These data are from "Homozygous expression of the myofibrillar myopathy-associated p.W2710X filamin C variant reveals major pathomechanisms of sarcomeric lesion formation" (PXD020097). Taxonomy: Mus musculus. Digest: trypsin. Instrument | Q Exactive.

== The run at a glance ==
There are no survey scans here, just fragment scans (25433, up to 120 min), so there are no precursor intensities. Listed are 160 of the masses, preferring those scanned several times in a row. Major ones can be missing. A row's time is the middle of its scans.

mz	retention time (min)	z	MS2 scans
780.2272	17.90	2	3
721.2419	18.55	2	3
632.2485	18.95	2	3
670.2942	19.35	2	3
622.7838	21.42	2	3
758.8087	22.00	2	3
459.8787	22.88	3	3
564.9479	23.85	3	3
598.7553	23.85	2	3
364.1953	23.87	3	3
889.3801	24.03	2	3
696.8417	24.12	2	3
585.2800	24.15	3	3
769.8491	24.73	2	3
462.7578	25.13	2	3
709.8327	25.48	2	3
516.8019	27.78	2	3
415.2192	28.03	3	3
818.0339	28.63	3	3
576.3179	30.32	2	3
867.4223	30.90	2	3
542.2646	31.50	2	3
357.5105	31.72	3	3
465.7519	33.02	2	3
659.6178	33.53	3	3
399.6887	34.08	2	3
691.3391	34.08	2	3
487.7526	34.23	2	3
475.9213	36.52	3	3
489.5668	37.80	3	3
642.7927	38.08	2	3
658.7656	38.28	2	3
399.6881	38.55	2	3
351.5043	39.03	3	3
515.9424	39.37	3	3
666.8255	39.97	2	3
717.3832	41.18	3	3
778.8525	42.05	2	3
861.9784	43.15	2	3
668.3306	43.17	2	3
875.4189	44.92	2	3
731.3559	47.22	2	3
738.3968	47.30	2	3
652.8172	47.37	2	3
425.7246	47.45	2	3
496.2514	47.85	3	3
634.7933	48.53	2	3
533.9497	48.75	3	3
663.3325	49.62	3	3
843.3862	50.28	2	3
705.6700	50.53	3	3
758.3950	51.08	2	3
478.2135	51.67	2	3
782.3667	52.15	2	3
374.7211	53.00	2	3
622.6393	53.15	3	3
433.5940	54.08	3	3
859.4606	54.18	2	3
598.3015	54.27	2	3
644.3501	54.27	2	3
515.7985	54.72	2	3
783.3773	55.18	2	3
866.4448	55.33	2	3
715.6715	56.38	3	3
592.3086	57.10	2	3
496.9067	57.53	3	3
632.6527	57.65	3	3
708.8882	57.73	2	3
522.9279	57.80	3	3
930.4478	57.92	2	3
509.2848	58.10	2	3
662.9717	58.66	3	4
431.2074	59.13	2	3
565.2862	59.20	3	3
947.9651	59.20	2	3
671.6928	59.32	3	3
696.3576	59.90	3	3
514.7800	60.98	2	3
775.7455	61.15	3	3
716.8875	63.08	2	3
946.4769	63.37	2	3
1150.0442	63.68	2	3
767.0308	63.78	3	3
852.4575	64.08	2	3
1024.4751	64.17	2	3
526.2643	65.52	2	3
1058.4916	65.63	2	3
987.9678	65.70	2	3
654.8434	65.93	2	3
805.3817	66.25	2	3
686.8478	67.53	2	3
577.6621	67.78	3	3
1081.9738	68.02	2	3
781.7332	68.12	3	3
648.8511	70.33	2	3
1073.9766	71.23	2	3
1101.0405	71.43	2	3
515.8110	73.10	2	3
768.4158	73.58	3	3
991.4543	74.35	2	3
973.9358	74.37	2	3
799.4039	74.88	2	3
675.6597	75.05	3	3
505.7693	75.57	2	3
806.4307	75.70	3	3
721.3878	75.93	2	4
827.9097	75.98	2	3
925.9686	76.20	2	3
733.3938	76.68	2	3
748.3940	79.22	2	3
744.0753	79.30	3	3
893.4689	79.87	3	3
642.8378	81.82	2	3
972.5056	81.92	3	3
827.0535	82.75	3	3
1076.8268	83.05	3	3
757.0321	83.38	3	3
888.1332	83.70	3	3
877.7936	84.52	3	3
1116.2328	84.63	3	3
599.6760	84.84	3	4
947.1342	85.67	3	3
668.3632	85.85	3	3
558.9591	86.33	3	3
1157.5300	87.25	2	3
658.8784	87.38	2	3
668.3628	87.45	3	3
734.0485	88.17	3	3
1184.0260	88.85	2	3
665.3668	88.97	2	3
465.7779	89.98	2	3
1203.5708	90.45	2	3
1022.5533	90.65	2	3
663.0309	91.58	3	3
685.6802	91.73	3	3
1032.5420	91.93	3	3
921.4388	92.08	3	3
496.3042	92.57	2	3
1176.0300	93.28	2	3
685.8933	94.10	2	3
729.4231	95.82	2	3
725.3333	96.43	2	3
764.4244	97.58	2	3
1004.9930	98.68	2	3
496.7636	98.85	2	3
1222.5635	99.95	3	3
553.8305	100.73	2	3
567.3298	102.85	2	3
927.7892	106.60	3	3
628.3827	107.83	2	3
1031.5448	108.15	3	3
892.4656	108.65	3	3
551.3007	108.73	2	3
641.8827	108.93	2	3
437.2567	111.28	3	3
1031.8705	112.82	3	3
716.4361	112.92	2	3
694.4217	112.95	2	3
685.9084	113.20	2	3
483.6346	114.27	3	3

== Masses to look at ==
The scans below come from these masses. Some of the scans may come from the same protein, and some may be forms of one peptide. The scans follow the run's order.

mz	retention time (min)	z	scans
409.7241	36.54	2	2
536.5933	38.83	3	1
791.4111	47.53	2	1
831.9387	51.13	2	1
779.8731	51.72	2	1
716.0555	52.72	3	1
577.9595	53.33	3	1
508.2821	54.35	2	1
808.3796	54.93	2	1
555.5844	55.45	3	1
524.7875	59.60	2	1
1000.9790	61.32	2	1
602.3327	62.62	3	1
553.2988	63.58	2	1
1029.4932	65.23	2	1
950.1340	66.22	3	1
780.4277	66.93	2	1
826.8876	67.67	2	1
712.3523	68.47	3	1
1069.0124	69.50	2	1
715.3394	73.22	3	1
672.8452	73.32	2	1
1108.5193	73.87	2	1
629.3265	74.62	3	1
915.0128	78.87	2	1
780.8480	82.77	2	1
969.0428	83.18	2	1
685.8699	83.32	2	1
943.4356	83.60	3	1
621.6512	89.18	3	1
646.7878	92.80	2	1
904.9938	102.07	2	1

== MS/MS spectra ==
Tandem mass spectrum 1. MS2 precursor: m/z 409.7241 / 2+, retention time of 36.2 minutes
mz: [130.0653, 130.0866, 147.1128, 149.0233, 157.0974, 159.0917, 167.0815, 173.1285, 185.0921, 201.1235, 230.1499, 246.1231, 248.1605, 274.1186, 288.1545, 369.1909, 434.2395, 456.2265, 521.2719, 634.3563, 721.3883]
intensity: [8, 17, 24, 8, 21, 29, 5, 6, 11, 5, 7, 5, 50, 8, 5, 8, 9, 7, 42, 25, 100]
Top hit: PSISWTK (prob. 0.99)
Matched peaks:
- 147.1128: y1
- 248.1605: y2
- 434.2395: y3
- 521.2719: y4
- 634.3563: y5
- 721.3883: y6
- 185.0921: b2
- 130.0866: y1-NH3
- 230.1499: y2-H2O
- 167.0815: b2-H2O
- 157.0974: a2
- 173.1285: int. SI-CO
- 201.1235: int. SI
- 246.1231: int. SW-CO
- 274.1186: int. SW
- 288.1545: int. SIS
- 159.0917: imm. W

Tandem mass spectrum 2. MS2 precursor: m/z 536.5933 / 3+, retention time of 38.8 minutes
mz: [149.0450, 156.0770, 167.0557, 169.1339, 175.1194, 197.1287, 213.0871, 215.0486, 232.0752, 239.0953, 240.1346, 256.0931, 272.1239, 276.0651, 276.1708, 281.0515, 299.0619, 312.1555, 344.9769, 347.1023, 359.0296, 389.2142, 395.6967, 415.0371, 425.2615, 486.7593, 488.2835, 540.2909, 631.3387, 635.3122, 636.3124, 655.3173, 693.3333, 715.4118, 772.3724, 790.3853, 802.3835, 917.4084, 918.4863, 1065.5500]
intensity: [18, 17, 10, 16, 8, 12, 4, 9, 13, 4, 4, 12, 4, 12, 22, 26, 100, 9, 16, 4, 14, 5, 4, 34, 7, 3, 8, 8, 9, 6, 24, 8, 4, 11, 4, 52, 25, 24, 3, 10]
Top hit: AC[Carbamidomethyl]DPVFKPGPPTNAH (prob. 0.99)
Matched peaks:
- 156.0770: y1
- 636.3124: y6
- 693.3333: y7
- 790.3853: y8
- 395.6967: y8^2
- 918.4863: y9
- 1065.5500: y10
- 631.3387: y12^2
- 232.0752: b2
- 347.1023: b3
- 772.3724: y8-H2O
- 312.1555: int. DPV

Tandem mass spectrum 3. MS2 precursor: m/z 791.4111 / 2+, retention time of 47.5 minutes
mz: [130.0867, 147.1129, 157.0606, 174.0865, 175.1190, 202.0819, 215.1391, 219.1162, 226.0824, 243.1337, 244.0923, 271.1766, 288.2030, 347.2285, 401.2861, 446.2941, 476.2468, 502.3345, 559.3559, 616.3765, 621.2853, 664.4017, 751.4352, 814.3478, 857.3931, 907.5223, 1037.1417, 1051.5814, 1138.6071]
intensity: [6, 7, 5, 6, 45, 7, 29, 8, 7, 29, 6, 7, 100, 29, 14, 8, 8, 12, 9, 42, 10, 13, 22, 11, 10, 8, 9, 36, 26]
Top hit: LENSSGSK[Formyl]SAFVTVK (prob. 0.90)
Matched peaks:
- 147.1129: y1
- 347.2285: y3
- 446.2941: y4
- 664.4017: y6
- 751.4352: y7
- 907.5223: y8
- 1051.5814: y10
- 1138.6071: y11
- 243.1337: b2
- 130.0867: y1-NH3
- 215.1391: a2
- 174.0865: int. NS-CO
- 202.0819: int. NS
- 226.0824: int. EN-H2O
- 244.0923: int. EN

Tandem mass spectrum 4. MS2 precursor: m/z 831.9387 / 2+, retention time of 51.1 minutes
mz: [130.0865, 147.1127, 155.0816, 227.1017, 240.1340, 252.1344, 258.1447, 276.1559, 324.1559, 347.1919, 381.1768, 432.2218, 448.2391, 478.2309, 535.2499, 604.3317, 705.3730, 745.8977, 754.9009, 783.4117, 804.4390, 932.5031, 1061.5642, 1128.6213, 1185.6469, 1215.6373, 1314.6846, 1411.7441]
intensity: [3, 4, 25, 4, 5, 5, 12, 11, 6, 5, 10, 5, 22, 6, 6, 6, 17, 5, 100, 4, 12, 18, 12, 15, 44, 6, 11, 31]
Top hit: PGPPEGPVQVTGVTAEK (prob. 0.99)
Matched peaks:
- 147.1127: y1
- 276.1559: y2
- 347.1919: y3
- 448.2391: y4
- 604.3317: y6
- 705.3730: y7
- 804.4390: y8
- 932.5031: y9
- 1128.6213: y11
- 1185.6469: y12
- 1314.6846: y13
- 1411.7441: y14
- 754.9009: y15^2
- 783.4117: y16^2
- 155.0816: b2
- 252.1344: b3
- 478.2309: b5
- 535.2499: b6
- 1215.6373: b13
- 130.0865: y1-NH3
- 258.1447: y2-H2O
- 745.8977: y15-H2O^2
- 227.1017: int. PE
- 324.1559: int. PPE
- 381.1768: int. GPPE

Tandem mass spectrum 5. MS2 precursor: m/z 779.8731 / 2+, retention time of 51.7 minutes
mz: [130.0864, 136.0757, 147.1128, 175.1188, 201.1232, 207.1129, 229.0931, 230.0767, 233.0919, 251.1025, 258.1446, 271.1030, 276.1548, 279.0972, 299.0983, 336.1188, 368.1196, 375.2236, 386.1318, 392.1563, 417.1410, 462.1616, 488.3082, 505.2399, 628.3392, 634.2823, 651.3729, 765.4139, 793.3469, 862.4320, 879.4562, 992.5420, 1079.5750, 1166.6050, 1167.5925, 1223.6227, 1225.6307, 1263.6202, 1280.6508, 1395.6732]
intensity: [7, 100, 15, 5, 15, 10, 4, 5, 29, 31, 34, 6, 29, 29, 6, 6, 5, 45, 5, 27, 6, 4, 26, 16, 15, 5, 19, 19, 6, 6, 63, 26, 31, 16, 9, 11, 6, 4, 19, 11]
Top hit: YDGGSSINNYIVEK (prob. 0.99)
Matched peaks:
- 147.1128: y1
- 276.1548: y2
- 375.2236: y3
- 488.3082: y4
- 651.3729: y5
- 765.4139: y6
- 879.4562: y7
- 992.5420: y8
- 1079.5750: y9
- 1166.6050: y10
- 1223.6227: y11
- 1280.6508: y12
- 1395.6732: y13
- 279.0972: b2
- 336.1188: b3
- 130.0864: y1-NH3
- 258.1446: y2-H2O
- 862.4320: y7-NH3
- 1263.6202: y12-NH3
- 462.1616: b5-H2O
- 251.1025: a2
- 201.1232: int. SI
- 229.0931: int. NN
- 230.0767: int. DGG
- 392.1563: int. NNY
- 505.2399: int. INNY
- 136.0757: imm. Y

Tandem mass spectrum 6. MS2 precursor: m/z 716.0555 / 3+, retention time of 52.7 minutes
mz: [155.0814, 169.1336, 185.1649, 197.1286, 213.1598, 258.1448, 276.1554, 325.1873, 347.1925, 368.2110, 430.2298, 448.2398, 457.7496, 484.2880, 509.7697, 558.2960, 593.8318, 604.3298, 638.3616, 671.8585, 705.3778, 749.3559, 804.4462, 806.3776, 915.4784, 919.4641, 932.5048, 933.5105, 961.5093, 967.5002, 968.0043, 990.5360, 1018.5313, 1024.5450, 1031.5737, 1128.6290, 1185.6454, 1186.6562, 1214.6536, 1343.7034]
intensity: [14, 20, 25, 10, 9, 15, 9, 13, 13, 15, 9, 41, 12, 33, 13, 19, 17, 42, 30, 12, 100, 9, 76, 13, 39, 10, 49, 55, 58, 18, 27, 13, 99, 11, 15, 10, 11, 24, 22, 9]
Relative to scan 4, this peptide measures about 483.28 Da heavier. Shared peaks include scan 4's y3, y4, y6, y7, y8, y9, y11 and y12. Shifted by that mass: that scan's b2 to 638.3616 (b6 here), b5 to 961.5093 (b9 here), b6 to 1018.5313 (b10 here).
Top hit: VLDRPGPPEGPVQVTGVTAEK (prob. 0.99)
Matched peaks:
- 276.1554: y2
- 347.1925: y3
- 448.2398: y4
- 604.3298: y6
- 705.3778: y7
- 804.4462: y8
- 932.5048: y9
- 1031.5737: y10
- 1128.6290: y11
- 1185.6454: y12
- 967.5002: y19^2
- 213.1598: b2
- 484.2880: b4
- 638.3616: b6
- 368.2110: b7^2
- 961.5093: b9
- 1018.5313: b10
- 509.7697: b10^2
- 558.2960: b11^2
- 1214.6536: b12
- 671.8585: b13^2
- 258.1448: y2-H2O
- 430.2298: y4-H2O
- 915.4784: y9-NH3
- 457.7496: y9-H2O^2
- 185.1649: a2
- 933.5105: a9
- 990.5360: a10
- 1186.6562: a12
- 155.0814: int. PG
- 169.1336: int. PV-CO
- 197.1286: int. PV
- 325.1873: int. PVQ
- 968.0043: y19^2 M+1

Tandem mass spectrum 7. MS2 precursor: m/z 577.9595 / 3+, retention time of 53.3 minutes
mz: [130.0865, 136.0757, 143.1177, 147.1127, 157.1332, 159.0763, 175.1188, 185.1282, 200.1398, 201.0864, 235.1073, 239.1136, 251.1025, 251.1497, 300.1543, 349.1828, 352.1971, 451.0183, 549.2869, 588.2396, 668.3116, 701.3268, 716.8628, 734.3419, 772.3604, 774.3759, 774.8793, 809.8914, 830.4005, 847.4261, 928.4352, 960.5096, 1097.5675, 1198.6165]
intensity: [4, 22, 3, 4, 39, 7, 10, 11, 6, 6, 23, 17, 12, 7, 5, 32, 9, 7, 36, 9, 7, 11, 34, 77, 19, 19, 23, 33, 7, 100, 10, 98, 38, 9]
Top hit: IADFSTHLINK[Formyl]DSSR (prob. 0.80)
Matched peaks:
- 175.1188: y1
- 349.1828: y3
- 734.3419: y6
- 847.4261: y7
- 960.5096: y8
- 1097.5675: y9
- 549.2869: y9^2
- 1198.6165: y10
- 716.8628: y12^2
- 774.3759: y13^2
- 809.8914: y14^2
- 185.1282: b2
- 300.1543: b3
- 772.3604: b7
- 830.4005: y7-NH3
- 157.1332: a2
- 235.1073: int. FS
- 239.1136: int. TH
- 251.1497: int. HL
- 352.1971: int. THL
- 774.8793: y13^2 M+1

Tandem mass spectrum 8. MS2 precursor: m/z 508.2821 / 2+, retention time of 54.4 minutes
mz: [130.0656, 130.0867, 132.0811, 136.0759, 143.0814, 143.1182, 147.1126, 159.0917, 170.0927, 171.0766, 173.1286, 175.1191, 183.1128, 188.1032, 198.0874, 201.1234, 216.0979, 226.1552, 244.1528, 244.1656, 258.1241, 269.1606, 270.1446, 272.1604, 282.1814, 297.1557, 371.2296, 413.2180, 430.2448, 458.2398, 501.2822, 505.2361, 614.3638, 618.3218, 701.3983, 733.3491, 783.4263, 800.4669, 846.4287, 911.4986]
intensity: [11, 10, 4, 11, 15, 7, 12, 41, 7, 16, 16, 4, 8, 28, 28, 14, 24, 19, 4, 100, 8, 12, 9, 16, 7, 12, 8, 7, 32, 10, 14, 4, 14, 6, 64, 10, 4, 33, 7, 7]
Top hit: NTVSLAWPK (prob. 0.99)
Matched peaks:
- 147.1126: y1
- 244.1656: y2
- 430.2448: y3
- 501.2822: y4
- 614.3638: y5
- 701.3983: y6
- 800.4669: y7
- 216.0979: b2
- 130.0867: y1-NH3
- 226.1552: y2-H2O
- 413.2180: y3-NH3
- 198.0874: b2-H2O
- 297.1557: b3-H2O
- 188.1032: a2
- 173.1286: int. TV-CO
- 183.1128: int. TV-H2O
- 201.1234: int. TV
- 258.1241: int. AW
- 272.1604: int. SLA
- 371.2296: int. VSLA
- 458.2398: int. SLAW
- 159.0917: imm. W

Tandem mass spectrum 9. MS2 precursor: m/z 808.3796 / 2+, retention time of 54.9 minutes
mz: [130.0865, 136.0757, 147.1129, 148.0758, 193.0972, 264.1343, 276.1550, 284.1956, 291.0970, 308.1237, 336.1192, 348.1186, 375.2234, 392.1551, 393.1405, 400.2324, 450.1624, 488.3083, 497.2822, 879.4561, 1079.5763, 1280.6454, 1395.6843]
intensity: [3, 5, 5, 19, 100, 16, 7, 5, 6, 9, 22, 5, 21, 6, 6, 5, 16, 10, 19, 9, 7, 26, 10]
Against scan 5, the neutral mass is about 57.01 Da heavier. Recurring here: that scan's y1, y2, y3, y4, y7, y9, y12 and y13. Moved by the same mass: scan 5's b2 to 336.1192, b3 to 393.1405.
Top hit: [Carbamidomethyl]-YDGGSSINNYIVEK (prob. 0.85)
Matched peaks:
- 147.1129: y1
- 276.1550: y2
- 375.2234: y3
- 488.3083: y4
- 879.4561: y7
- 1079.5763: y9
- 1280.6454: y12
- 1395.6843: y13
- 336.1192: b2
- 393.1405: b3
- 450.1624: b4
- 130.0865: y1-NH3
- 193.0972: a1
- 308.1237: a2
- 392.1551: int. NNY
- 136.0757: imm. Y

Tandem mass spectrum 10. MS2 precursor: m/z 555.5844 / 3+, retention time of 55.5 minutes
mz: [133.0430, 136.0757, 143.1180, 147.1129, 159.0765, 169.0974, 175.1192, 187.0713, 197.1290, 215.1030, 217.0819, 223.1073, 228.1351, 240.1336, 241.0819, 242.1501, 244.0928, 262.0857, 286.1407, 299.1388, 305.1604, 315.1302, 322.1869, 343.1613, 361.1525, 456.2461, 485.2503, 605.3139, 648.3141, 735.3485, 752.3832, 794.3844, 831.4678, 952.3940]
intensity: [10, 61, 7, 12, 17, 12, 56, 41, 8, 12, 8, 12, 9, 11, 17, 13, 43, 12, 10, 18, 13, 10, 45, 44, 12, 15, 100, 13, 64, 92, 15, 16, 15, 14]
Top hit: VDQLQEGC[Carbamidomethyl]SYYFR (prob. 0.99)
Matched peaks:
- 175.1192: y1
- 322.1869: y2
- 485.2503: y3
- 648.3141: y4
- 735.3485: y5
- 952.3940: y7
- 215.1030: b2
- 343.1613: b3
- 456.2461: b4
- 305.1604: y2-NH3
- 159.0765: int. EG-CO
- 187.0713: int. EG
- 242.1501: int. QL
- 244.0928: int. DQ
- 315.1302: int. QEG
- 133.0430: imm. C(cam)
- 136.0757: imm. Y

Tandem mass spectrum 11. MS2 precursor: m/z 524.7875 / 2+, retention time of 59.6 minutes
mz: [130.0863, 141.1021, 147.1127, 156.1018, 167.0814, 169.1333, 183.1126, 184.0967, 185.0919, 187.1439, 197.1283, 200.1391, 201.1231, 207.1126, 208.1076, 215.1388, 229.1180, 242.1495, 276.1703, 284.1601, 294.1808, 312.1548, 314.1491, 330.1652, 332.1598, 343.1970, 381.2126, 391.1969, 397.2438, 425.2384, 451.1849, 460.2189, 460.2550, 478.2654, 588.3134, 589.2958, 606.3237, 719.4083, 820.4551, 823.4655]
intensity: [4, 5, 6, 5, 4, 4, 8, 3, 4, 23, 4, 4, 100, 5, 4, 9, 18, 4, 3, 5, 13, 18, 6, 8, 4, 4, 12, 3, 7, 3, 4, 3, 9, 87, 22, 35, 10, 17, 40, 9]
Top hit: DLTIQPSFK (prob. 0.99)
Matched peaks:
- 147.1127: y1
- 294.1808: y2
- 381.2126: y3
- 478.2654: y4
- 606.3237: y5
- 719.4083: y6
- 820.4551: y7
- 229.1180: b2
- 330.1652: b3
- 130.0863: y1-NH3
- 276.1703: y2-H2O
- 460.2550: y4-H2O
- 588.3134: y5-H2O
- 589.2958: y5-NH3
- 312.1548: b3-H2O
- 425.2384: b4-H2O
- 201.1231: a2
- 167.0814: int. PS-H2O
- 185.0919: int. PS
- 187.1439: int. LT-CO
- 197.1283: int. LT-H2O
- 215.1388: int. LT
- 242.1495: int. IQ
- 314.1491: int. PSF-H2O
- 332.1598: int. PSF
- 343.1970: int. TIQ
- 460.2189: int. QPSF

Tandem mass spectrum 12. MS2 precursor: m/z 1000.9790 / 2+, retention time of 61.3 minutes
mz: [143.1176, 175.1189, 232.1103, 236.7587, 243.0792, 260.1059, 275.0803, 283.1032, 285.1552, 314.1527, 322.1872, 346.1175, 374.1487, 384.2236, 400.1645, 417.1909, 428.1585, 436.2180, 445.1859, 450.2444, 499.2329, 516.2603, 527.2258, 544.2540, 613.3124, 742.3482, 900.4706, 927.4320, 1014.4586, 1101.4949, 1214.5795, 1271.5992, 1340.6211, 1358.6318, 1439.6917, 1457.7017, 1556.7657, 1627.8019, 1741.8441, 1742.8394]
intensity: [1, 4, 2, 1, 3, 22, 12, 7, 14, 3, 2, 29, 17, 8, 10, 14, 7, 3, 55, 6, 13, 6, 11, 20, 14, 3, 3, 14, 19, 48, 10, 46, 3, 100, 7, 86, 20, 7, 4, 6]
Top hit: VC[Carbamidomethyl]NAVVSGLSSGQEYQFR (prob. 0.99)
Matched peaks:
- 175.1189: y1
- 322.1872: y2
- 450.2444: y3
- 613.3124: y4
- 742.3482: y5
- 927.4320: y7
- 1014.4586: y8
- 1101.4949: y9
- 1214.5795: y10
- 1271.5992: y11
- 1358.6318: y12
- 1457.7017: y13
- 1556.7657: y14
- 1627.8019: y15
- 1741.8441: y16
- 260.1059: b2
- 374.1487: b3
- 445.1859: b4
- 544.2540: b5
- 1340.6211: y12-H2O
- 1439.6917: y13-H2O
- 428.1585: b4-NH3
- 527.2258: b5-NH3
- 232.1103: a2
- 417.1909: a4
- 516.2603: a5
- 275.0803: int. C[Carbamidomethyl]N
- 285.1552: int. NAV
- 346.1175: int. C[Carbamidomethyl]NA
- 384.2236: int. NAVV
- 1742.8394: y16 M+1

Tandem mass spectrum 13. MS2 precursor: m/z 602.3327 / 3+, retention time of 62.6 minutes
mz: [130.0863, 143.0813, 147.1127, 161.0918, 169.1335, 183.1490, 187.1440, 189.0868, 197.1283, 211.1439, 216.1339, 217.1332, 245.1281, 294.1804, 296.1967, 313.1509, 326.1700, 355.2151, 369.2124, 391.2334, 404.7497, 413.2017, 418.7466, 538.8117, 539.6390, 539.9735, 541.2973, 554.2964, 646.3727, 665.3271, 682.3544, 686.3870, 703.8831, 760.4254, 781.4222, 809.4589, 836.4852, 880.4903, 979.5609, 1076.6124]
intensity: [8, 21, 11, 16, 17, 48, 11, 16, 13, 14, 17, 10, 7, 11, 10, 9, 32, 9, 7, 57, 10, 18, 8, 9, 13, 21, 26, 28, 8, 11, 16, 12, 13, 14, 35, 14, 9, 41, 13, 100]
Top hit: STPLDSKPVVVQYPFK (prob. 0.99)
Matched peaks:
- 147.1127: y1
- 294.1804: y2
- 391.2334: y3
- 554.2964: y4
- 682.3544: y5
- 781.4222: y6
- 880.4903: y7
- 979.5609: y8
- 1076.6124: y9
- 538.8117: y9^2
- 646.3727: y11^2
- 703.8831: y12^2
- 760.4254: y13^2
- 539.6390: y14^3
- 189.0868: b2
- 130.0863: y1-NH3
- 665.3271: y5-NH3
- 161.0918: a2
- 169.1335: int. PV-CO
- 183.1490: int. PL-CO
- 197.1283: int. PV
- 211.1439: int. PL
- 216.1339: int. SK
- 217.1332: int. PF-CO
- 245.1281: int. PF
- 296.1967: int. PVV
- 326.1700: int. PLD
- 413.2017: int. PLDS
- 541.2973: int. PLDSK
- 686.3870: int. PVVVQY
- 539.9735: y14^3 M+1

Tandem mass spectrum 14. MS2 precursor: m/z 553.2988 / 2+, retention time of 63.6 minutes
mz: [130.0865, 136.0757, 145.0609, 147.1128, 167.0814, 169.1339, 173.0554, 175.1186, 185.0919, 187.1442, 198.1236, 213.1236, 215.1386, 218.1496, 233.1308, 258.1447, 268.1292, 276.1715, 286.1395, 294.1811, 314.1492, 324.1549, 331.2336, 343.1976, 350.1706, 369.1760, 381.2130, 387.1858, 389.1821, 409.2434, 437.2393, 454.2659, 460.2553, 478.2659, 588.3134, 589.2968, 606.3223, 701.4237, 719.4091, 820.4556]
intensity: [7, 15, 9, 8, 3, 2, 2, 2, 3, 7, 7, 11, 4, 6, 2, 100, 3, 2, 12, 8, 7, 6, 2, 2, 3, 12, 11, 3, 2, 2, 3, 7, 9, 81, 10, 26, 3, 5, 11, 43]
Relative to scan 11, the neutral mass is about 57.02 Da heavier. The peaks in common include scan 11's y1, y2, y3, y4, y5, y6 and y7. Moved by the same mass: that scan's b2 to 286.1395, b3 to 387.1858.
Top hit: [Carbamidomethyl]-DLTIQPSFK (prob. 0.85)
Matched peaks:
- 147.1128: y1
- 294.1811: y2
- 381.2130: y3
- 478.2659: y4
- 606.3223: y5
- 719.4091: y6
- 820.4556: y7
- 173.0554: b1
- 286.1395: b2
- 387.1858: b3
- 130.0865: y1-NH3
- 276.1715: y2-H2O
- 460.2553: y4-H2O
- 588.3134: y5-H2O
- 589.2968: y5-NH3
- 268.1292: b2-H2O
- 369.1760: b3-H2O
- 145.0609: a1
- 258.1447: a2
- 167.0814: int. PS-H2O
- 185.0919: int. PS
- 187.1442: int. LT-CO
- 215.1386: int. LT
- 343.1976: int. TIQ

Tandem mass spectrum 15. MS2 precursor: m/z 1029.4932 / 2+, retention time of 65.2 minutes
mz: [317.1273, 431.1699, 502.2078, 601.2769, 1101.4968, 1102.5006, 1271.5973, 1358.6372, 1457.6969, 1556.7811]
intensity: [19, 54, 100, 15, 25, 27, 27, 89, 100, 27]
Top hit: [Carbamidomethyl]-VC[Carbamidomethyl]NAVVSGLSSGQEYQFR (prob. 0.40)
Matched peaks:
- 1101.4968: y9
- 1271.5973: y11
- 1358.6372: y12
- 1457.6969: y13
- 1556.7811: y14
- 317.1273: b2
- 431.1699: b3
- 502.2078: b4
- 601.2769: b5
- 1102.5006: y9 M+1

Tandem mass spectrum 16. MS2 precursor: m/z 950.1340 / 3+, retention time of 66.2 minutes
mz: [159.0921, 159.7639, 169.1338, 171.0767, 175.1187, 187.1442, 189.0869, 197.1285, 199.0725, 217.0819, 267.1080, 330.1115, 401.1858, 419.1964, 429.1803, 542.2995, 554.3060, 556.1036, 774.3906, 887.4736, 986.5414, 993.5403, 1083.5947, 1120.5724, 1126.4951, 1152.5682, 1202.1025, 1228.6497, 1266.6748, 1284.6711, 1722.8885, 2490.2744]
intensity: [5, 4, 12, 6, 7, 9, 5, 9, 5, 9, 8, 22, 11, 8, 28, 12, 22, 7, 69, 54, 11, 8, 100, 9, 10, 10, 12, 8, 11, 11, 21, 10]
Top hit: ESMVVQWHEPINNGGSPVIGYHLER (prob. 0.90)
Matched peaks:
- 175.1187: y1
- 554.3060: y4
- 774.3906: y6
- 887.4736: y7
- 986.5414: y8
- 1083.5947: y9
- 542.2995: y9^2
- 1284.6711: y12
- 1722.8885: y16
- 217.0819: b2
- 1126.4951: b9
- 199.0725: b2-H2O
- 330.1115: b3-H2O
- 429.1803: b4-H2O
- 189.0869: a2
- 169.1338: int. PV-CO
- 197.1285: int. PV
- 267.1080: int. HE
- 159.0921: imm. W

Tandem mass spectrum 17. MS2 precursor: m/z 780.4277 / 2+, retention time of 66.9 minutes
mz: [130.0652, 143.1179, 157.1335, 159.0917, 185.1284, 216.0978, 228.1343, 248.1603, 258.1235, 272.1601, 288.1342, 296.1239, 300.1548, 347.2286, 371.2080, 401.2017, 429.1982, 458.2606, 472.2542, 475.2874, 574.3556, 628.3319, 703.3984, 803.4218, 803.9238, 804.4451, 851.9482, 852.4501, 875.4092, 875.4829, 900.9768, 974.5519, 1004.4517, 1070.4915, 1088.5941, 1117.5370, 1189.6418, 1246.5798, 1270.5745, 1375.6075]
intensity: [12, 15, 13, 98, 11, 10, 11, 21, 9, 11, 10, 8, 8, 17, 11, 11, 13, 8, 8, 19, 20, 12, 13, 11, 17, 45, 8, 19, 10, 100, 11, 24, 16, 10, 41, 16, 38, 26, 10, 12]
Top hit: LAWTNVATEVQVTK (prob. 0.99)
Matched peaks:
- 248.1603: y2
- 347.2286: y3
- 475.2874: y4
- 574.3556: y5
- 703.3984: y6
- 804.4451: y7
- 875.4829: y8
- 974.5519: y9
- 1088.5941: y10
- 1189.6418: y11
- 185.1284: b2
- 371.2080: b3
- 472.2542: b4
- 458.2606: y4-NH3
- 157.1335: a2
- 216.0978: int. TN
- 228.1343: int. VQ
- 258.1235: int. AW
- 272.1601: int. VAT
- 288.1342: int. WT
- 401.2017: int. VATE
- 159.0917: imm. W

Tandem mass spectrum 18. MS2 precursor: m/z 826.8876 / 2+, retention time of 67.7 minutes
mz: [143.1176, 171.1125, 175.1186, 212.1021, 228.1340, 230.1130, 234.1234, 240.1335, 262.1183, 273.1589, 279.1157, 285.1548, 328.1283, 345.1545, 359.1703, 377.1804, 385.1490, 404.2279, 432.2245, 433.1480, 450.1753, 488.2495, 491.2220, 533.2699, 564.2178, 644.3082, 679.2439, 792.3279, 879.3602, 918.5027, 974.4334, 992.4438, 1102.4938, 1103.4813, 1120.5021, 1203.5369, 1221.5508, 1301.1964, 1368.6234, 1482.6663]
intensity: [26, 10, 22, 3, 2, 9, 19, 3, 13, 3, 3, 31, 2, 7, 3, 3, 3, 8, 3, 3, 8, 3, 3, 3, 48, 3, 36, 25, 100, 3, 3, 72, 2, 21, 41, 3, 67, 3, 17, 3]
Top hit: GINFTQLSIDNC[Carbamidomethyl]DR (prob. 0.99)
Matched peaks:
- 175.1186: y1
- 450.1753: y3
- 564.2178: y4
- 679.2439: y5
- 792.3279: y6
- 879.3602: y7
- 992.4438: y8
- 1120.5021: y9
- 1221.5508: y10
- 1368.6234: y11
- 1482.6663: y12
- 171.1125: b2
- 285.1548: b3
- 432.2245: b4
- 533.2699: b5
- 433.1480: y3-NH3
- 974.4334: y8-H2O
- 1102.4938: y9-H2O
- 1103.4813: y9-NH3
- 1203.5369: y10-H2O
- 644.3082: b6-NH3
- 143.1176: a2
- 404.2279: a4
- 212.1021: int. TQ-H2O
- 228.1340: int. IN
- 230.1130: int. TQ
- 234.1234: int. NF-CO
- 262.1183: int. NF
- 359.1703: int. FTQ-H2O
- 377.1804: int. FTQ
- 491.2220: int. NFTQ

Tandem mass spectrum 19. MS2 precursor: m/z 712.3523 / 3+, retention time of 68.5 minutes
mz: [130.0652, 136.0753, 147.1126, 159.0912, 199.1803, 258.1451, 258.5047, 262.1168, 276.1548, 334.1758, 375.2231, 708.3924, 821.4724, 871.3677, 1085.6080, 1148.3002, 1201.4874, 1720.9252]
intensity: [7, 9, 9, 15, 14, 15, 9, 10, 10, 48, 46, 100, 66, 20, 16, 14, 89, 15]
Top hit: WNRPDSDGGSEIIGYIVEK (prob. 0.90)
Matched peaks:
- 147.1126: y1
- 276.1548: y2
- 375.2231: y3
- 708.3924: y6
- 821.4724: y7
- 871.3677: b7
- 1201.4874: b11
- 258.1451: y2-H2O
- 334.1758: int. IGY
- 136.0753: imm. Y
- 159.0912: imm. W

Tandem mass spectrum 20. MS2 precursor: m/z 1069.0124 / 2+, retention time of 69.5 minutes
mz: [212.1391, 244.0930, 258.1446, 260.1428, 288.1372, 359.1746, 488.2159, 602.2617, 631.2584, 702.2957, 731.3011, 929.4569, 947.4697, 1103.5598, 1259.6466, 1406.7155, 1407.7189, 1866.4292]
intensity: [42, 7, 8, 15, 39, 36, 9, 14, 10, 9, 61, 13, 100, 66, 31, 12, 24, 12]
Top hit: [Carbamidomethyl]-VMAENEFGVGVPTETSDAVK (prob. 0.40)
Matched peaks:
- 947.4697: y9
- 1103.5598: y11
- 1259.6466: y13
- 1406.7155: y14
- 288.1372: b2
- 359.1746: b3
- 488.2159: b4
- 602.2617: b5
- 731.3011: b6
- 929.4569: y9-H2O
- 260.1428: a2
- 244.0930: int. EN
- 631.2584: int. PTETSD

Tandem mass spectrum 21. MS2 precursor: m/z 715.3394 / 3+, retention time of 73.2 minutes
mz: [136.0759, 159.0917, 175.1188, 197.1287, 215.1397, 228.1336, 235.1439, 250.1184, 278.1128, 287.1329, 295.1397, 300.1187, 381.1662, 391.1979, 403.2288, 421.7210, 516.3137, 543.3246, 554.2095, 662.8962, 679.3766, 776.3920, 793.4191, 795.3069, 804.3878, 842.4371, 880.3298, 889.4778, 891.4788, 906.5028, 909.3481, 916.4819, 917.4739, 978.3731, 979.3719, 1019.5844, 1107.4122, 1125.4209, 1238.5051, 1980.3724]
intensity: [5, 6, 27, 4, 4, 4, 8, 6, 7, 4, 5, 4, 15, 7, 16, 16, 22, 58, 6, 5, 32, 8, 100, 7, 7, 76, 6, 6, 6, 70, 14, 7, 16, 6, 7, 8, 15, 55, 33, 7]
Top hit: WGHPDSDGGSEIINYIVER (prob. 0.99)
Matched peaks:
- 175.1188: y1
- 403.2288: y3
- 516.3137: y4
- 679.3766: y5
- 793.4191: y6
- 906.5028: y7
- 1019.5844: y8
- 776.3920: y14^2
- 381.1662: b3
- 795.3069: b7
- 909.3481: b9
- 1125.4209: b11
- 1238.5051: b12
- 287.1329: y2-NH3
- 889.4778: y7-NH3
- 978.3731: b10-H2O
- 1107.4122: b11-H2O
- 554.2095: b11-H2O^2
- 228.1336: int. IN
- 250.1184: int. NY-CO
- 278.1128: int. NY
- 300.1187: int. PDS
- 391.1979: int. INY
- 136.0759: imm. Y
- 159.0917: imm. W
- 979.3719: b10-H2O M+1

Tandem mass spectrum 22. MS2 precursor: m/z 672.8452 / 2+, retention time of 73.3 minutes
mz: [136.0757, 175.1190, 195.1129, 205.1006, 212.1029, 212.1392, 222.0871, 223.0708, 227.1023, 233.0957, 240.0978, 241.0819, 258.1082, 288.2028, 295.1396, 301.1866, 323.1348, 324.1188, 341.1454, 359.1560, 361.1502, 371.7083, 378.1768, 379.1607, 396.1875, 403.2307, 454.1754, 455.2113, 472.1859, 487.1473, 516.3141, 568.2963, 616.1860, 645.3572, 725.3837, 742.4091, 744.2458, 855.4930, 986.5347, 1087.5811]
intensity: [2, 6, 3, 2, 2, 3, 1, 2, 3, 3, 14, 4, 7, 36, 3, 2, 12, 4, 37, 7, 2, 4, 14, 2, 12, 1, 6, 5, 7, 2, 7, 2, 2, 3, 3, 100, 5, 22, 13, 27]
Top hit: EQTMLPELDLR (prob. 0.99)
Matched peaks:
- 175.1190: y1
- 288.2028: y2
- 403.2307: y3
- 516.3141: y4
- 645.3572: y5
- 742.4091: y6
- 371.7083: y6^2
- 855.4930: y7
- 986.5347: y8
- 1087.5811: y9
- 258.1082: b2
- 359.1560: b3
- 725.3837: y6-NH3
- 240.0978: b2-H2O
- 241.0819: b2-NH3
- 341.1454: b3-H2O
- 472.1859: b4-H2O
- 205.1006: int. TM-CO
- 227.1023: int. PE
- 233.0957: int. TM
- 455.2113: int. PELD
- 568.2963: int. PELDL

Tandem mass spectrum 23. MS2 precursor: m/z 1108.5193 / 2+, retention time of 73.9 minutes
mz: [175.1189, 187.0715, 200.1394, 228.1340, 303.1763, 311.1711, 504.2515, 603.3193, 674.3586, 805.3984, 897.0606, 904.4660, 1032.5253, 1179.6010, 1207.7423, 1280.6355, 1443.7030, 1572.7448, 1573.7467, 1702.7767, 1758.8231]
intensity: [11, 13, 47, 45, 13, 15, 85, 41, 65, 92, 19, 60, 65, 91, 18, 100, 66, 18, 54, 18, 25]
Top hit: NLTEGEEYTFQVMAVNSAGR (prob. 0.99)
Matched peaks:
- 175.1189: y1
- 303.1763: y3
- 504.2515: y5
- 603.3193: y6
- 674.3586: y7
- 805.3984: y8
- 904.4660: y9
- 1032.5253: y10
- 1179.6010: y11
- 1280.6355: y12
- 1443.7030: y13
- 1572.7448: y14
- 1758.8231: y16
- 228.1340: b2
- 311.1711: b3-H2O
- 200.1394: a2
- 187.0715: int. EG

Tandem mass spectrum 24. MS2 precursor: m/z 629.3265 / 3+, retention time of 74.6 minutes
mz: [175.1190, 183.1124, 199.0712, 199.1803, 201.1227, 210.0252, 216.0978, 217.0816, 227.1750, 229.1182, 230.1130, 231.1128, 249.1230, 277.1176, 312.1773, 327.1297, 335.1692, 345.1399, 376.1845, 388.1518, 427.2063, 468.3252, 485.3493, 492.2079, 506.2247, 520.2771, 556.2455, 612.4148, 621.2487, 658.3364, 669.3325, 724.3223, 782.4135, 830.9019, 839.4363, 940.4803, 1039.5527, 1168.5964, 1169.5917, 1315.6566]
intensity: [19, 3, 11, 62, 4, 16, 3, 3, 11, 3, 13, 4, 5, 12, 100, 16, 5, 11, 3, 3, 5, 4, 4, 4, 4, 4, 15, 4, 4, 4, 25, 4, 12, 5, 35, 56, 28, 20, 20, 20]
Top hit: IIDTQFEVTGLLEDHR (prob. 0.99)
Matched peaks:
- 175.1190: y1
- 312.1773: y2
- 427.2063: y3
- 556.2455: y4
- 669.3325: y5
- 335.1692: y5^2
- 782.4135: y6
- 839.4363: y7
- 940.4803: y8
- 1039.5527: y9
- 520.2771: y9^2
- 1168.5964: y10
- 1315.6566: y11
- 658.3364: y11^2
- 227.1750: b2
- 199.1803: a2
- 183.1124: int. VT-H2O
- 199.0712: int. DT-H2O
- 201.1227: int. VT
- 217.0816: int. DT
- 229.1182: int. ID
- 230.1130: int. TQ
- 249.1230: int. FE-CO
- 277.1176: int. FE
- 327.1297: int. DTQ-H2O
- 345.1399: int. DTQ
- 376.1845: int. FEV
- 492.2079: int. DTQF
- 506.2247: int. TQFE
- 1169.5917: y10 M+1

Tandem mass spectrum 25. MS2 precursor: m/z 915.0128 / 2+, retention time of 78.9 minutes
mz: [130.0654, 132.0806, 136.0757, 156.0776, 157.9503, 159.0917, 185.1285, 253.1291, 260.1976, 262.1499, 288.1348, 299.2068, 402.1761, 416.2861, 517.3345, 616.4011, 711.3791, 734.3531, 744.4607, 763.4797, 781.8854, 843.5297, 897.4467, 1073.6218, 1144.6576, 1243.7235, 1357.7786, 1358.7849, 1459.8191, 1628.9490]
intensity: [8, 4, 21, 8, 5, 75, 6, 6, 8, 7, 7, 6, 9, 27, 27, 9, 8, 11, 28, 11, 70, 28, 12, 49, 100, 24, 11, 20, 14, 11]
Compared with scan 17, this peptide measures about 269.17 Da heavier. Shared peaks include scan 17's b2. Moved by the same mass: that scan's y2 to 517.3345 (y4 here), y3 to 616.4011 (y5 here), y4 to 744.4607 (y6 here), y5 to 843.5297 (y7 here), y7 to 1073.6218 (y9 here).
Top hit: LAWTNVATEVQVTK[Formyl]LK (prob. 0.90)
Matched peaks:
- 260.1976: y2
- 416.2861: y3
- 517.3345: y4
- 616.4011: y5
- 744.4607: y6
- 843.5297: y7
- 1073.6218: y9
- 1144.6576: y10
- 1243.7235: y11
- 1357.7786: y12
- 185.1285: b2
- 288.1348: int. WT
- 402.1761: int. WTN
- 159.0917: imm. W

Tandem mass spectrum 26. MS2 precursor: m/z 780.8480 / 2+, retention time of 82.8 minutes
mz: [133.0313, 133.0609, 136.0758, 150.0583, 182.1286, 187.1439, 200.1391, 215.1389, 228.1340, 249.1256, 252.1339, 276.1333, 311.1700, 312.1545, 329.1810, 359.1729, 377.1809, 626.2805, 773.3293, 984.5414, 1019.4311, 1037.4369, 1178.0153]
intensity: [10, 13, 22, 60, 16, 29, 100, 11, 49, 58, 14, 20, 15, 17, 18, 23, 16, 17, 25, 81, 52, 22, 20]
Compared with scan 23, this peptide measures about 655.34 Da lighter. Shared peaks include that scan's b2. Shifted by that mass: that scan's y8 to 150.0583 (y1 here), y9 to 249.1256 (y2 here), y10 to 377.1809 (y3 here).
Top hit: NLTEGEEYTFQVM (prob. 0.99)
Matched peaks:
- 150.0583: y1
- 249.1256: y2
- 377.1809: y3
- 228.1340: b2
- 329.1810: b3
- 773.3293: b7
- 1037.4369: b9
- 359.1729: y3-H2O
- 311.1700: b3-H2O
- 312.1545: b3-NH3
- 626.2805: b6-H2O
- 1019.4311: b9-H2O
- 200.1391: a2
- 187.1439: int. LT-CO
- 215.1389: int. LT
- 276.1333: int. FQ
- 136.0758: imm. Y

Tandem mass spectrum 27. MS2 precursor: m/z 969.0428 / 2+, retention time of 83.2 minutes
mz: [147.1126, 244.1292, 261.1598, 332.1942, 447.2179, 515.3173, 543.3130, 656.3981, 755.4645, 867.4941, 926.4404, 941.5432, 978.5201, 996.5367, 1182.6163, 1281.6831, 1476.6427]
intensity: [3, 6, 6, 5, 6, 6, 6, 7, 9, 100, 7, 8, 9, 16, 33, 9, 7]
Top hit: KDSVLLVWEPPIIDGGAK (prob. 0.99)
Matched peaks:
- 147.1126: y1
- 332.1942: y4
- 447.2179: y5
- 867.4941: y9
- 996.5367: y10
- 1182.6163: y11
- 1281.6831: y12
- 244.1292: b2
- 543.3130: b5
- 656.3981: b6
- 755.4645: b7
- 941.5432: b8
- 978.5201: y10-H2O
- 515.3173: a5

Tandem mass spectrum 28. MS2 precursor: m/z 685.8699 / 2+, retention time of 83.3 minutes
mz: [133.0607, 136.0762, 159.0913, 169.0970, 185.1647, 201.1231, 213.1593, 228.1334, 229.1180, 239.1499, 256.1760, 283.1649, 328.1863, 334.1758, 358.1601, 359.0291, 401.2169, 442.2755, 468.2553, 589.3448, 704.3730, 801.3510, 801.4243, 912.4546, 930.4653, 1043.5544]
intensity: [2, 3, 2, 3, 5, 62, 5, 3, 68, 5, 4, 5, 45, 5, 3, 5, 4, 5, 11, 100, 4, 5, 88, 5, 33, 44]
Top hit: DLVIEPDVRPAF (prob. 0.99)
Matched peaks:
- 334.1758: y3
- 589.3448: y5
- 704.3730: y6
- 801.4243: y7
- 401.2169: y7^2
- 930.4653: y8
- 1043.5544: y9
- 229.1180: b2
- 328.1863: b3
- 912.4546: y8-H2O
- 201.1231: a2
- 169.0970: int. PA
- 185.1647: int. LV-CO
- 213.1593: int. LV
- 256.1760: int. VR
- 468.2553: int. PDVR

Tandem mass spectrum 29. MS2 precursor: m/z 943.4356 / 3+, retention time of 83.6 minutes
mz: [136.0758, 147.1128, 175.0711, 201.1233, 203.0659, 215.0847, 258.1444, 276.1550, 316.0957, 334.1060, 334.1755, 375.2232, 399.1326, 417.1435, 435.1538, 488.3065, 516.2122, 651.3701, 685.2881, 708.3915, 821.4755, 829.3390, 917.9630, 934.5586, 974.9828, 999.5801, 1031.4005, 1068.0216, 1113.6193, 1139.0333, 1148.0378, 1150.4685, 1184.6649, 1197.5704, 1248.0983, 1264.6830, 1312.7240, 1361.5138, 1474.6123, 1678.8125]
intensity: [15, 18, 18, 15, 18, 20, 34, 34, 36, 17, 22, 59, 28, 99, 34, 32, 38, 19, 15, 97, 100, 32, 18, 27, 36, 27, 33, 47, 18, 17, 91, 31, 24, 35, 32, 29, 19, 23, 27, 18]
Relative to scan 19, this peptide measures about 693.25 Da heavier. Shared peaks include scan 19's y1, y2, y3, y6 and y7.
Top hit: DSMTVC[Carbamidomethyl]WNRPDSDGGSEIIGYIVEK (prob. 0.99)
Matched peaks:
- 147.1128: y1
- 276.1550: y2
- 375.2232: y3
- 488.3065: y4
- 651.3701: y5
- 708.3915: y6
- 821.4755: y7
- 934.5586: y8
- 1264.6830: y12
- 1678.8125: y16
- 917.9630: y17^2
- 974.9828: y18^2
- 1068.0216: y19^2
- 1148.0378: y20^2
- 1197.5704: y21^2
- 1248.0983: y22^2
- 203.0659: b2
- 334.1060: b3
- 435.1538: b4
- 1150.4685: b9
- 258.1444: y2-H2O
- 1139.0333: y20-H2O^2
- 316.0957: b3-H2O
- 417.1435: b4-H2O
- 516.2122: b5-H2O
- 175.0711: a2
- 201.1233: int. TV
- 334.1755: int. IGY
- 136.0758: imm. Y

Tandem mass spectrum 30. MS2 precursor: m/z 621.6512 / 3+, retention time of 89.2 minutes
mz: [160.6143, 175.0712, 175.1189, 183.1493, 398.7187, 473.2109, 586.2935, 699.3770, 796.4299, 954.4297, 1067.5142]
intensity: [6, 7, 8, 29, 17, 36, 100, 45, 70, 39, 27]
Top hit: DSVTLHWDLPLID[Dehydrated]GGSR (prob. 0.30); else DSVTLHWDLPLIDGGS[Dehydrated]R (prob. 0.10)
Matched peaks (first sequence):
- 175.1189: y1
- 473.2109: y5
- 586.2935: y6
- 699.3770: y7
- 796.4299: y8
- 398.7187: y8^2
- 954.4297: b8
- 1067.5142: b9
- 175.0712: a2

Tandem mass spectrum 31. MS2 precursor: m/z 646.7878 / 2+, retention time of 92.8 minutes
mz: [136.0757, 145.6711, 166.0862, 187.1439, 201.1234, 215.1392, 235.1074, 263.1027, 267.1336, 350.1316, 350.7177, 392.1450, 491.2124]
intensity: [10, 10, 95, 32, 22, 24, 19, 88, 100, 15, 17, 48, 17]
Top hit: FDEVSSDFVTF (prob. 0.99)
Matched peaks:
- 166.0862: y1
- 267.1336: y2
- 263.1027: b2
- 392.1450: b3
- 491.2124: b4
- 235.1074: a2
- 201.1234: int. VT
- 350.1316: int. SDF

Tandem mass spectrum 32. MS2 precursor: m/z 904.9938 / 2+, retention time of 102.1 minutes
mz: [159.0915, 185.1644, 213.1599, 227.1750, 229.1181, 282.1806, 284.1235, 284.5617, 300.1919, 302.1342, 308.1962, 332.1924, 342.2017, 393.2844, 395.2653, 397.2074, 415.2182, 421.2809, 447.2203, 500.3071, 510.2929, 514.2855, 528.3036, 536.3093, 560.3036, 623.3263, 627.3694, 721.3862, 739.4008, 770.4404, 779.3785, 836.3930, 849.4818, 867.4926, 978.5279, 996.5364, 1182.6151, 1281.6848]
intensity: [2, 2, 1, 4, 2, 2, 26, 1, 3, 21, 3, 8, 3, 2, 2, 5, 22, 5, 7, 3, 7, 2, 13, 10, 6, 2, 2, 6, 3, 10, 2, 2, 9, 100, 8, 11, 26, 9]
Against scan 27, this peptide measures about 128.10 Da lighter. Recurring here: scan 27's y4, y5, y9, y10, y11 and y12. Shifted by that mass: scan 27's b5 to 415.2182 (b4 here), b6 to 528.3036 (b5 here), b7 to 627.3694 (b6 here).
Top hit: DSVLLVWEPPIIDGGAK (prob. 0.99)
Matched peaks:
- 332.1924: y4
- 447.2203: y5
- 560.3036: y6
- 770.4404: y8
- 867.4926: y9
- 996.5364: y10
- 1182.6151: y11
- 1281.6848: y12
- 302.1342: b3
- 415.2182: b4
- 528.3036: b5
- 627.3694: b6
- 849.4818: y9-H2O
- 978.5279: y10-H2O
- 284.1235: b3-H2O
- 397.2074: b4-H2O
- 510.2929: b5-H2O
- 500.3071: a5
- 185.1644: int. VL-CO
- 213.1599: int. VL
- 227.1750: int. LL
- 229.1181: int. ID
- 282.1806: int. SVL-H2O
- 300.1919: int. SVL
- 308.1962: int. PPI
- 342.2017: int. IID
- 421.2809: int. PPII
- 536.3093: int. PPIID
- 159.0915: imm. W

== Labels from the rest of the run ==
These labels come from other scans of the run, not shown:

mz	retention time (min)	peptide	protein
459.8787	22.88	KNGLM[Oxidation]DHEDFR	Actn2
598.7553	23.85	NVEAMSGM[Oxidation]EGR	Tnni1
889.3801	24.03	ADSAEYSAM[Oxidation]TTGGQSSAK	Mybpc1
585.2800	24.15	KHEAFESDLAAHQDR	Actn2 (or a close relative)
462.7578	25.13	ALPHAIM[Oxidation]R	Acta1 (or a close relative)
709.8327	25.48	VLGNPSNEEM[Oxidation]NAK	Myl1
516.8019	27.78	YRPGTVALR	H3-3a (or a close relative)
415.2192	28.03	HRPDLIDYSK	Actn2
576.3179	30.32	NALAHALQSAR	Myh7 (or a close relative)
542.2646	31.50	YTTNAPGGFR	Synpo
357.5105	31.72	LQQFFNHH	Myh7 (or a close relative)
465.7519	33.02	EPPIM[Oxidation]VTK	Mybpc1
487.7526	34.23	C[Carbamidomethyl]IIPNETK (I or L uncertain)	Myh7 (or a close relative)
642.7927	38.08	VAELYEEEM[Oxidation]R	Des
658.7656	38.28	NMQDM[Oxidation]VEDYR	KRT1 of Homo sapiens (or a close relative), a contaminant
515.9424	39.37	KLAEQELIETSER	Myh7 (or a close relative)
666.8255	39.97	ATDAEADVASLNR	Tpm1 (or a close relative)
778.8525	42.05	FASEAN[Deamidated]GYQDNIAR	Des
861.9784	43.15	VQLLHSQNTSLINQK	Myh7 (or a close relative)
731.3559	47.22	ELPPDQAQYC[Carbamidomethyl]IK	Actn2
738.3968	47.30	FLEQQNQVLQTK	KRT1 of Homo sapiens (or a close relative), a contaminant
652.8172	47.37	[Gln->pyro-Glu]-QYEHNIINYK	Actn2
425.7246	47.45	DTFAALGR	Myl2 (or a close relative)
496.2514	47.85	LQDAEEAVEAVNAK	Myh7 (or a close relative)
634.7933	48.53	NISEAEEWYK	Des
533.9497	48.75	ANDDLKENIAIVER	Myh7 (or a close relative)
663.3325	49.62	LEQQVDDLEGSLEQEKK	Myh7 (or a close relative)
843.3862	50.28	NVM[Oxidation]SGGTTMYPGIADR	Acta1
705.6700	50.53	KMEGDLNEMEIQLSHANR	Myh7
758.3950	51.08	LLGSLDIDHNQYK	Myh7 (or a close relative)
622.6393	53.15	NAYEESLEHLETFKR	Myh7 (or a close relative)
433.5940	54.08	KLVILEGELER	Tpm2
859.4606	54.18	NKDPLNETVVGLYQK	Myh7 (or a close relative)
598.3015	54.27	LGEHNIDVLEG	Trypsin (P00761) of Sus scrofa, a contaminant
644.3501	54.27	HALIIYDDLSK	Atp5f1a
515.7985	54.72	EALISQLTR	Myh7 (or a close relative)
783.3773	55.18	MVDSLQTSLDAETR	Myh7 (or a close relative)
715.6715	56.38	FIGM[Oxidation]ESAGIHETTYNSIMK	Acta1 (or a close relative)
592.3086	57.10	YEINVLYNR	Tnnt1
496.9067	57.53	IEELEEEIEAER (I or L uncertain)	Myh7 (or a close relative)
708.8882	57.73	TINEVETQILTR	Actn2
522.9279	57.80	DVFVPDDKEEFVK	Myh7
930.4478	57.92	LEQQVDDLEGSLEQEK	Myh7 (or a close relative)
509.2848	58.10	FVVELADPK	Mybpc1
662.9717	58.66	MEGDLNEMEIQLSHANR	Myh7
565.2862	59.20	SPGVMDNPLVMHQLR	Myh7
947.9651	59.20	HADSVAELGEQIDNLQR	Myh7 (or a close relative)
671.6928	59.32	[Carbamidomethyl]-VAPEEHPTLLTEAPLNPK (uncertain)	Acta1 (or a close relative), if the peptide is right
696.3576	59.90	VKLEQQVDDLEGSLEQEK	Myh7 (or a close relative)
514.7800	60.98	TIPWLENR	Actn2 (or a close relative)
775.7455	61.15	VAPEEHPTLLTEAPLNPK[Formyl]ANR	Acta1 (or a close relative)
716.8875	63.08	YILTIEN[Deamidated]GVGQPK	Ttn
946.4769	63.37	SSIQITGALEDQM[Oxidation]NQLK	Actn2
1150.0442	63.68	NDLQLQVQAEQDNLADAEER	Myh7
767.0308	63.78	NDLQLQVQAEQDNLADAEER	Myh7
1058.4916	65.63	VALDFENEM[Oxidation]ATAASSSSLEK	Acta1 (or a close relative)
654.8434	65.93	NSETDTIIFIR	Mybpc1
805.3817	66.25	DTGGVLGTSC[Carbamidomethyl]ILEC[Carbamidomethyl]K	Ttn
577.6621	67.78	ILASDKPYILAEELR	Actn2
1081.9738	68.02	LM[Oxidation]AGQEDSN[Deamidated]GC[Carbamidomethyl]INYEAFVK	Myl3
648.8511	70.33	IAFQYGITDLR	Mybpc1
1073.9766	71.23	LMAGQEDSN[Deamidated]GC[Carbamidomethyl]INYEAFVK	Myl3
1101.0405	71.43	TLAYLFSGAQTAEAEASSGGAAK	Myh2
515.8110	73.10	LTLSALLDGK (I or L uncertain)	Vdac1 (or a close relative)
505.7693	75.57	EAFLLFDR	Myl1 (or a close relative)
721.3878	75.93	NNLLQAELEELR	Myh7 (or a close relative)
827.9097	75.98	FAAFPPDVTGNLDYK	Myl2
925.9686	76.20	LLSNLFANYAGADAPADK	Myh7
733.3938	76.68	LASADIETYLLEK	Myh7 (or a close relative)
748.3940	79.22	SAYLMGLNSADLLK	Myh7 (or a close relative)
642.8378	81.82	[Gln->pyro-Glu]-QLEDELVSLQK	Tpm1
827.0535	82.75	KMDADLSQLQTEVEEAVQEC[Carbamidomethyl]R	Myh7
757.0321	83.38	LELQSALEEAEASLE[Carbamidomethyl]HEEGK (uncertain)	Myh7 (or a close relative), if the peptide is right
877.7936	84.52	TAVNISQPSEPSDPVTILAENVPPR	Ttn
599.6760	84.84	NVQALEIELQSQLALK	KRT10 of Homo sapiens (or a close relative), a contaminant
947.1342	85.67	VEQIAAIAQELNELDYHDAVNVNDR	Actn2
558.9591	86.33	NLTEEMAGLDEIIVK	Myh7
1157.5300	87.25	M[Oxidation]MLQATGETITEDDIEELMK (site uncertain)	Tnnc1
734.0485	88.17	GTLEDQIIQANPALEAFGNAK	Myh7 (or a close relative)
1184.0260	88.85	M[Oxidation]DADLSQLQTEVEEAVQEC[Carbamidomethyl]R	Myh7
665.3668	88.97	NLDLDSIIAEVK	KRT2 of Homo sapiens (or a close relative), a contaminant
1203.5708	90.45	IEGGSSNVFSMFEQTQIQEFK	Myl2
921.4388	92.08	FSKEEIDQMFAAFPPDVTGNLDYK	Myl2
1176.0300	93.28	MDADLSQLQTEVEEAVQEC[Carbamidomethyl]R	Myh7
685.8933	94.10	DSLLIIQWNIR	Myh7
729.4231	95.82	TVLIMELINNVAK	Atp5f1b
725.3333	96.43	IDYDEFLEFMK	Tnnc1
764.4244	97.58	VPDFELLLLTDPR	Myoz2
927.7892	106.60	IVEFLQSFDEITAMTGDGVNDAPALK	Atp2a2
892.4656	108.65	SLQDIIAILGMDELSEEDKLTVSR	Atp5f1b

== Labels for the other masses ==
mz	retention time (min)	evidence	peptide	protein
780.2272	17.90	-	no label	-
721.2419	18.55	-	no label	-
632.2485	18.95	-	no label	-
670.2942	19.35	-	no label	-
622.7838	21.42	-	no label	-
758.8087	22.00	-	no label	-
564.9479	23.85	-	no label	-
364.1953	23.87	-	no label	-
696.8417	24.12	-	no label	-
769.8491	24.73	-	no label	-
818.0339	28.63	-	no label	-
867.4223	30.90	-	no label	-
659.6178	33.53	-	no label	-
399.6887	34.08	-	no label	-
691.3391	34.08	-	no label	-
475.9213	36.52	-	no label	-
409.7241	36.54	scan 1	PSISWTK	Ttn
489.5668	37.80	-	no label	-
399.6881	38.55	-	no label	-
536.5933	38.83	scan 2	AC[Carbamidomethyl]DPVFKPGPPTNAH	Ttn
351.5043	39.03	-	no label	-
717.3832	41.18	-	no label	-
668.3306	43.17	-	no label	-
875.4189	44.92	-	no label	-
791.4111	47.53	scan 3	LENSSGSK[Formyl]SAFVTVK	Ttn
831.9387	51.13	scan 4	PGPPEGPVQVTGVTAEK	Ttn
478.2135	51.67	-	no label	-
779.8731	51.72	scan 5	YDGGSSINNYIVEK	Ttn
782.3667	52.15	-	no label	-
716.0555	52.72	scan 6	VLDRPGPPEGPVQVTGVTAEK	Ttn
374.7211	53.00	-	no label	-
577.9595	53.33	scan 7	IADFSTHLINK[Formyl]DSSR (uncertain)	Ttn, if the peptide is right
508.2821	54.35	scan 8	NTVSLAWPK	Ttn
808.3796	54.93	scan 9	[Carbamidomethyl]-YDGGSSINNYIVEK	Ttn
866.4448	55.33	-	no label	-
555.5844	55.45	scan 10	VDQLQEGC[Carbamidomethyl]SYYFR	Ttn
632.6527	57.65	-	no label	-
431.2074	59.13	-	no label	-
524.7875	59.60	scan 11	DLTIQPSFK	Ttn
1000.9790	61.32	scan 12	VC[Carbamidomethyl]NAVVSGLSSGQEYQFR	Ttn
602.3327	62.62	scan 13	STPLDSKPVVVQYPFK	Ttn
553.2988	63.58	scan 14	[Carbamidomethyl]-DLTIQPSFK	Ttn
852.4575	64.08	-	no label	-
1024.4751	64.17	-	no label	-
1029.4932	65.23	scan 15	[Carbamidomethyl]-VC[Carbamidomethyl]NAVVSGLSSGQEYQFR (only a guess)	Ttn, if the peptide is right
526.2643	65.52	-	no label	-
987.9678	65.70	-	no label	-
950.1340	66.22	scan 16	ESMVVQWHEPINNGGSPVIGYHLER	Ttn
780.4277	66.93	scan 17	LAWTNVATEVQVTK	Ttn
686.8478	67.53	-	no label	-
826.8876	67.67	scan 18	GINFTQLSIDNC[Carbamidomethyl]DR	Ttn
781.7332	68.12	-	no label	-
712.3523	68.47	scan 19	WNRPDSDGGSEIIGYIVEK	Ttn
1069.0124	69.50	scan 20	[Carbamidomethyl]-VMAENEFGVGVPTETSDAVK (only a guess)	Ttn, if the peptide is right
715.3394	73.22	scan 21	WGHPDSDGGSEIINYIVER	Ttn
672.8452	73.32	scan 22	EQTMLPELDLR	Ttn
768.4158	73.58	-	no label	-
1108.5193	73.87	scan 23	NLTEGEEYTFQVMAVNSAGR	Ttn
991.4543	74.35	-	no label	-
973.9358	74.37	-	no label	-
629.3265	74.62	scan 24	IIDTQFEVTGLLEDHR	Ttn
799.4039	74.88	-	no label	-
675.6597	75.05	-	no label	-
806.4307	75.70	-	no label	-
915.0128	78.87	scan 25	LAWTNVATEVQVTK[Formyl]LK	Ttn
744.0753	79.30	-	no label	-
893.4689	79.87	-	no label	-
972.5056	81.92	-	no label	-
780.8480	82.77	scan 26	NLTEGEEYTFQVM	Ttn
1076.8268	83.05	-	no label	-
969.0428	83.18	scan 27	KDSVLLVWEPPIIDGGAK	Ttn
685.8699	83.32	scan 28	DLVIEPDVRPAF	Ttn
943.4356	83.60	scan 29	DSMTVC[Carbamidomethyl]WNRPDSDGGSEIIGYIVEK	Ttn
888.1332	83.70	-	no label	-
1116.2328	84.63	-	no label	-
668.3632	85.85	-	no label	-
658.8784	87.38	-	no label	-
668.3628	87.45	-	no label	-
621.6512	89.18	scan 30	DSVTLHWDLPLID[Dehydrated]GGSR (only a guess)	Ttn, if the peptide is right
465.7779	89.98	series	probably a PEG-type polymer or detergent, in a series with steps of C2H4O	-
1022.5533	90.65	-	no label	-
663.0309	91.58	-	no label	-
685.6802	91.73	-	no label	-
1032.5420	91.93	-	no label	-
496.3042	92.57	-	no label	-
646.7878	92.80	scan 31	FDEVSSDFVTF	Ttn
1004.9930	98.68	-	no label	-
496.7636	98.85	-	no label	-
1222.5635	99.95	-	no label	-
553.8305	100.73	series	probably a PEG-type polymer or detergent, in a series with steps of C2H4O	-
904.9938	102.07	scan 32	DSVLLVWEPPIIDGGAK	Ttn
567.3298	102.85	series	probably a PEG-type polymer or detergent, in a series with steps of C2H4O	-
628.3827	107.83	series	probably a PEG-type polymer or detergent, in a series with steps of C2H4O	-
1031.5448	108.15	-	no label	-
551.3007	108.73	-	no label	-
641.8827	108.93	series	probably a PEG-type polymer or detergent, in a series with steps of C2H4O	-
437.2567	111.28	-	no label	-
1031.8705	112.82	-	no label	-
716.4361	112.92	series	probably a PEG-type polymer or detergent, in a series with steps of C2H4O	-
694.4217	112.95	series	probably a PEG-type polymer or detergent, in a series with steps of C2H4O	-
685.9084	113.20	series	probably a PEG-type polymer or detergent, in a series with steps of C2H4O	-
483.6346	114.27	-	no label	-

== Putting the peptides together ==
- Scans 1, 2, 3, 4, 5, 6, 8, 9, 10, 11, 12, 13, 14, 16, 17, 18, 19, 21, 22, 23, 24, 25, 26, 27, 28, 29, 31 and 32: 26 peptides of Titin (Ttn, A2ASS6). These scans cover residues 22768-22776, 22815-22834, 22847-22857, 22957-22967, 23389-23404, 23464-23482, 23801-23813, 24056-24069, 24282-24297, 25014-25025, 25048-25054, 25226-25250, 25504-25524, 25622-25646, 25702-25716, 25863-25876, 25886-25900, 25918-25935, 26056-26073, 26096-26104 and 26277-26292 of its 35213 residues. Scans 7, 15, 20 and 30 may belong here too.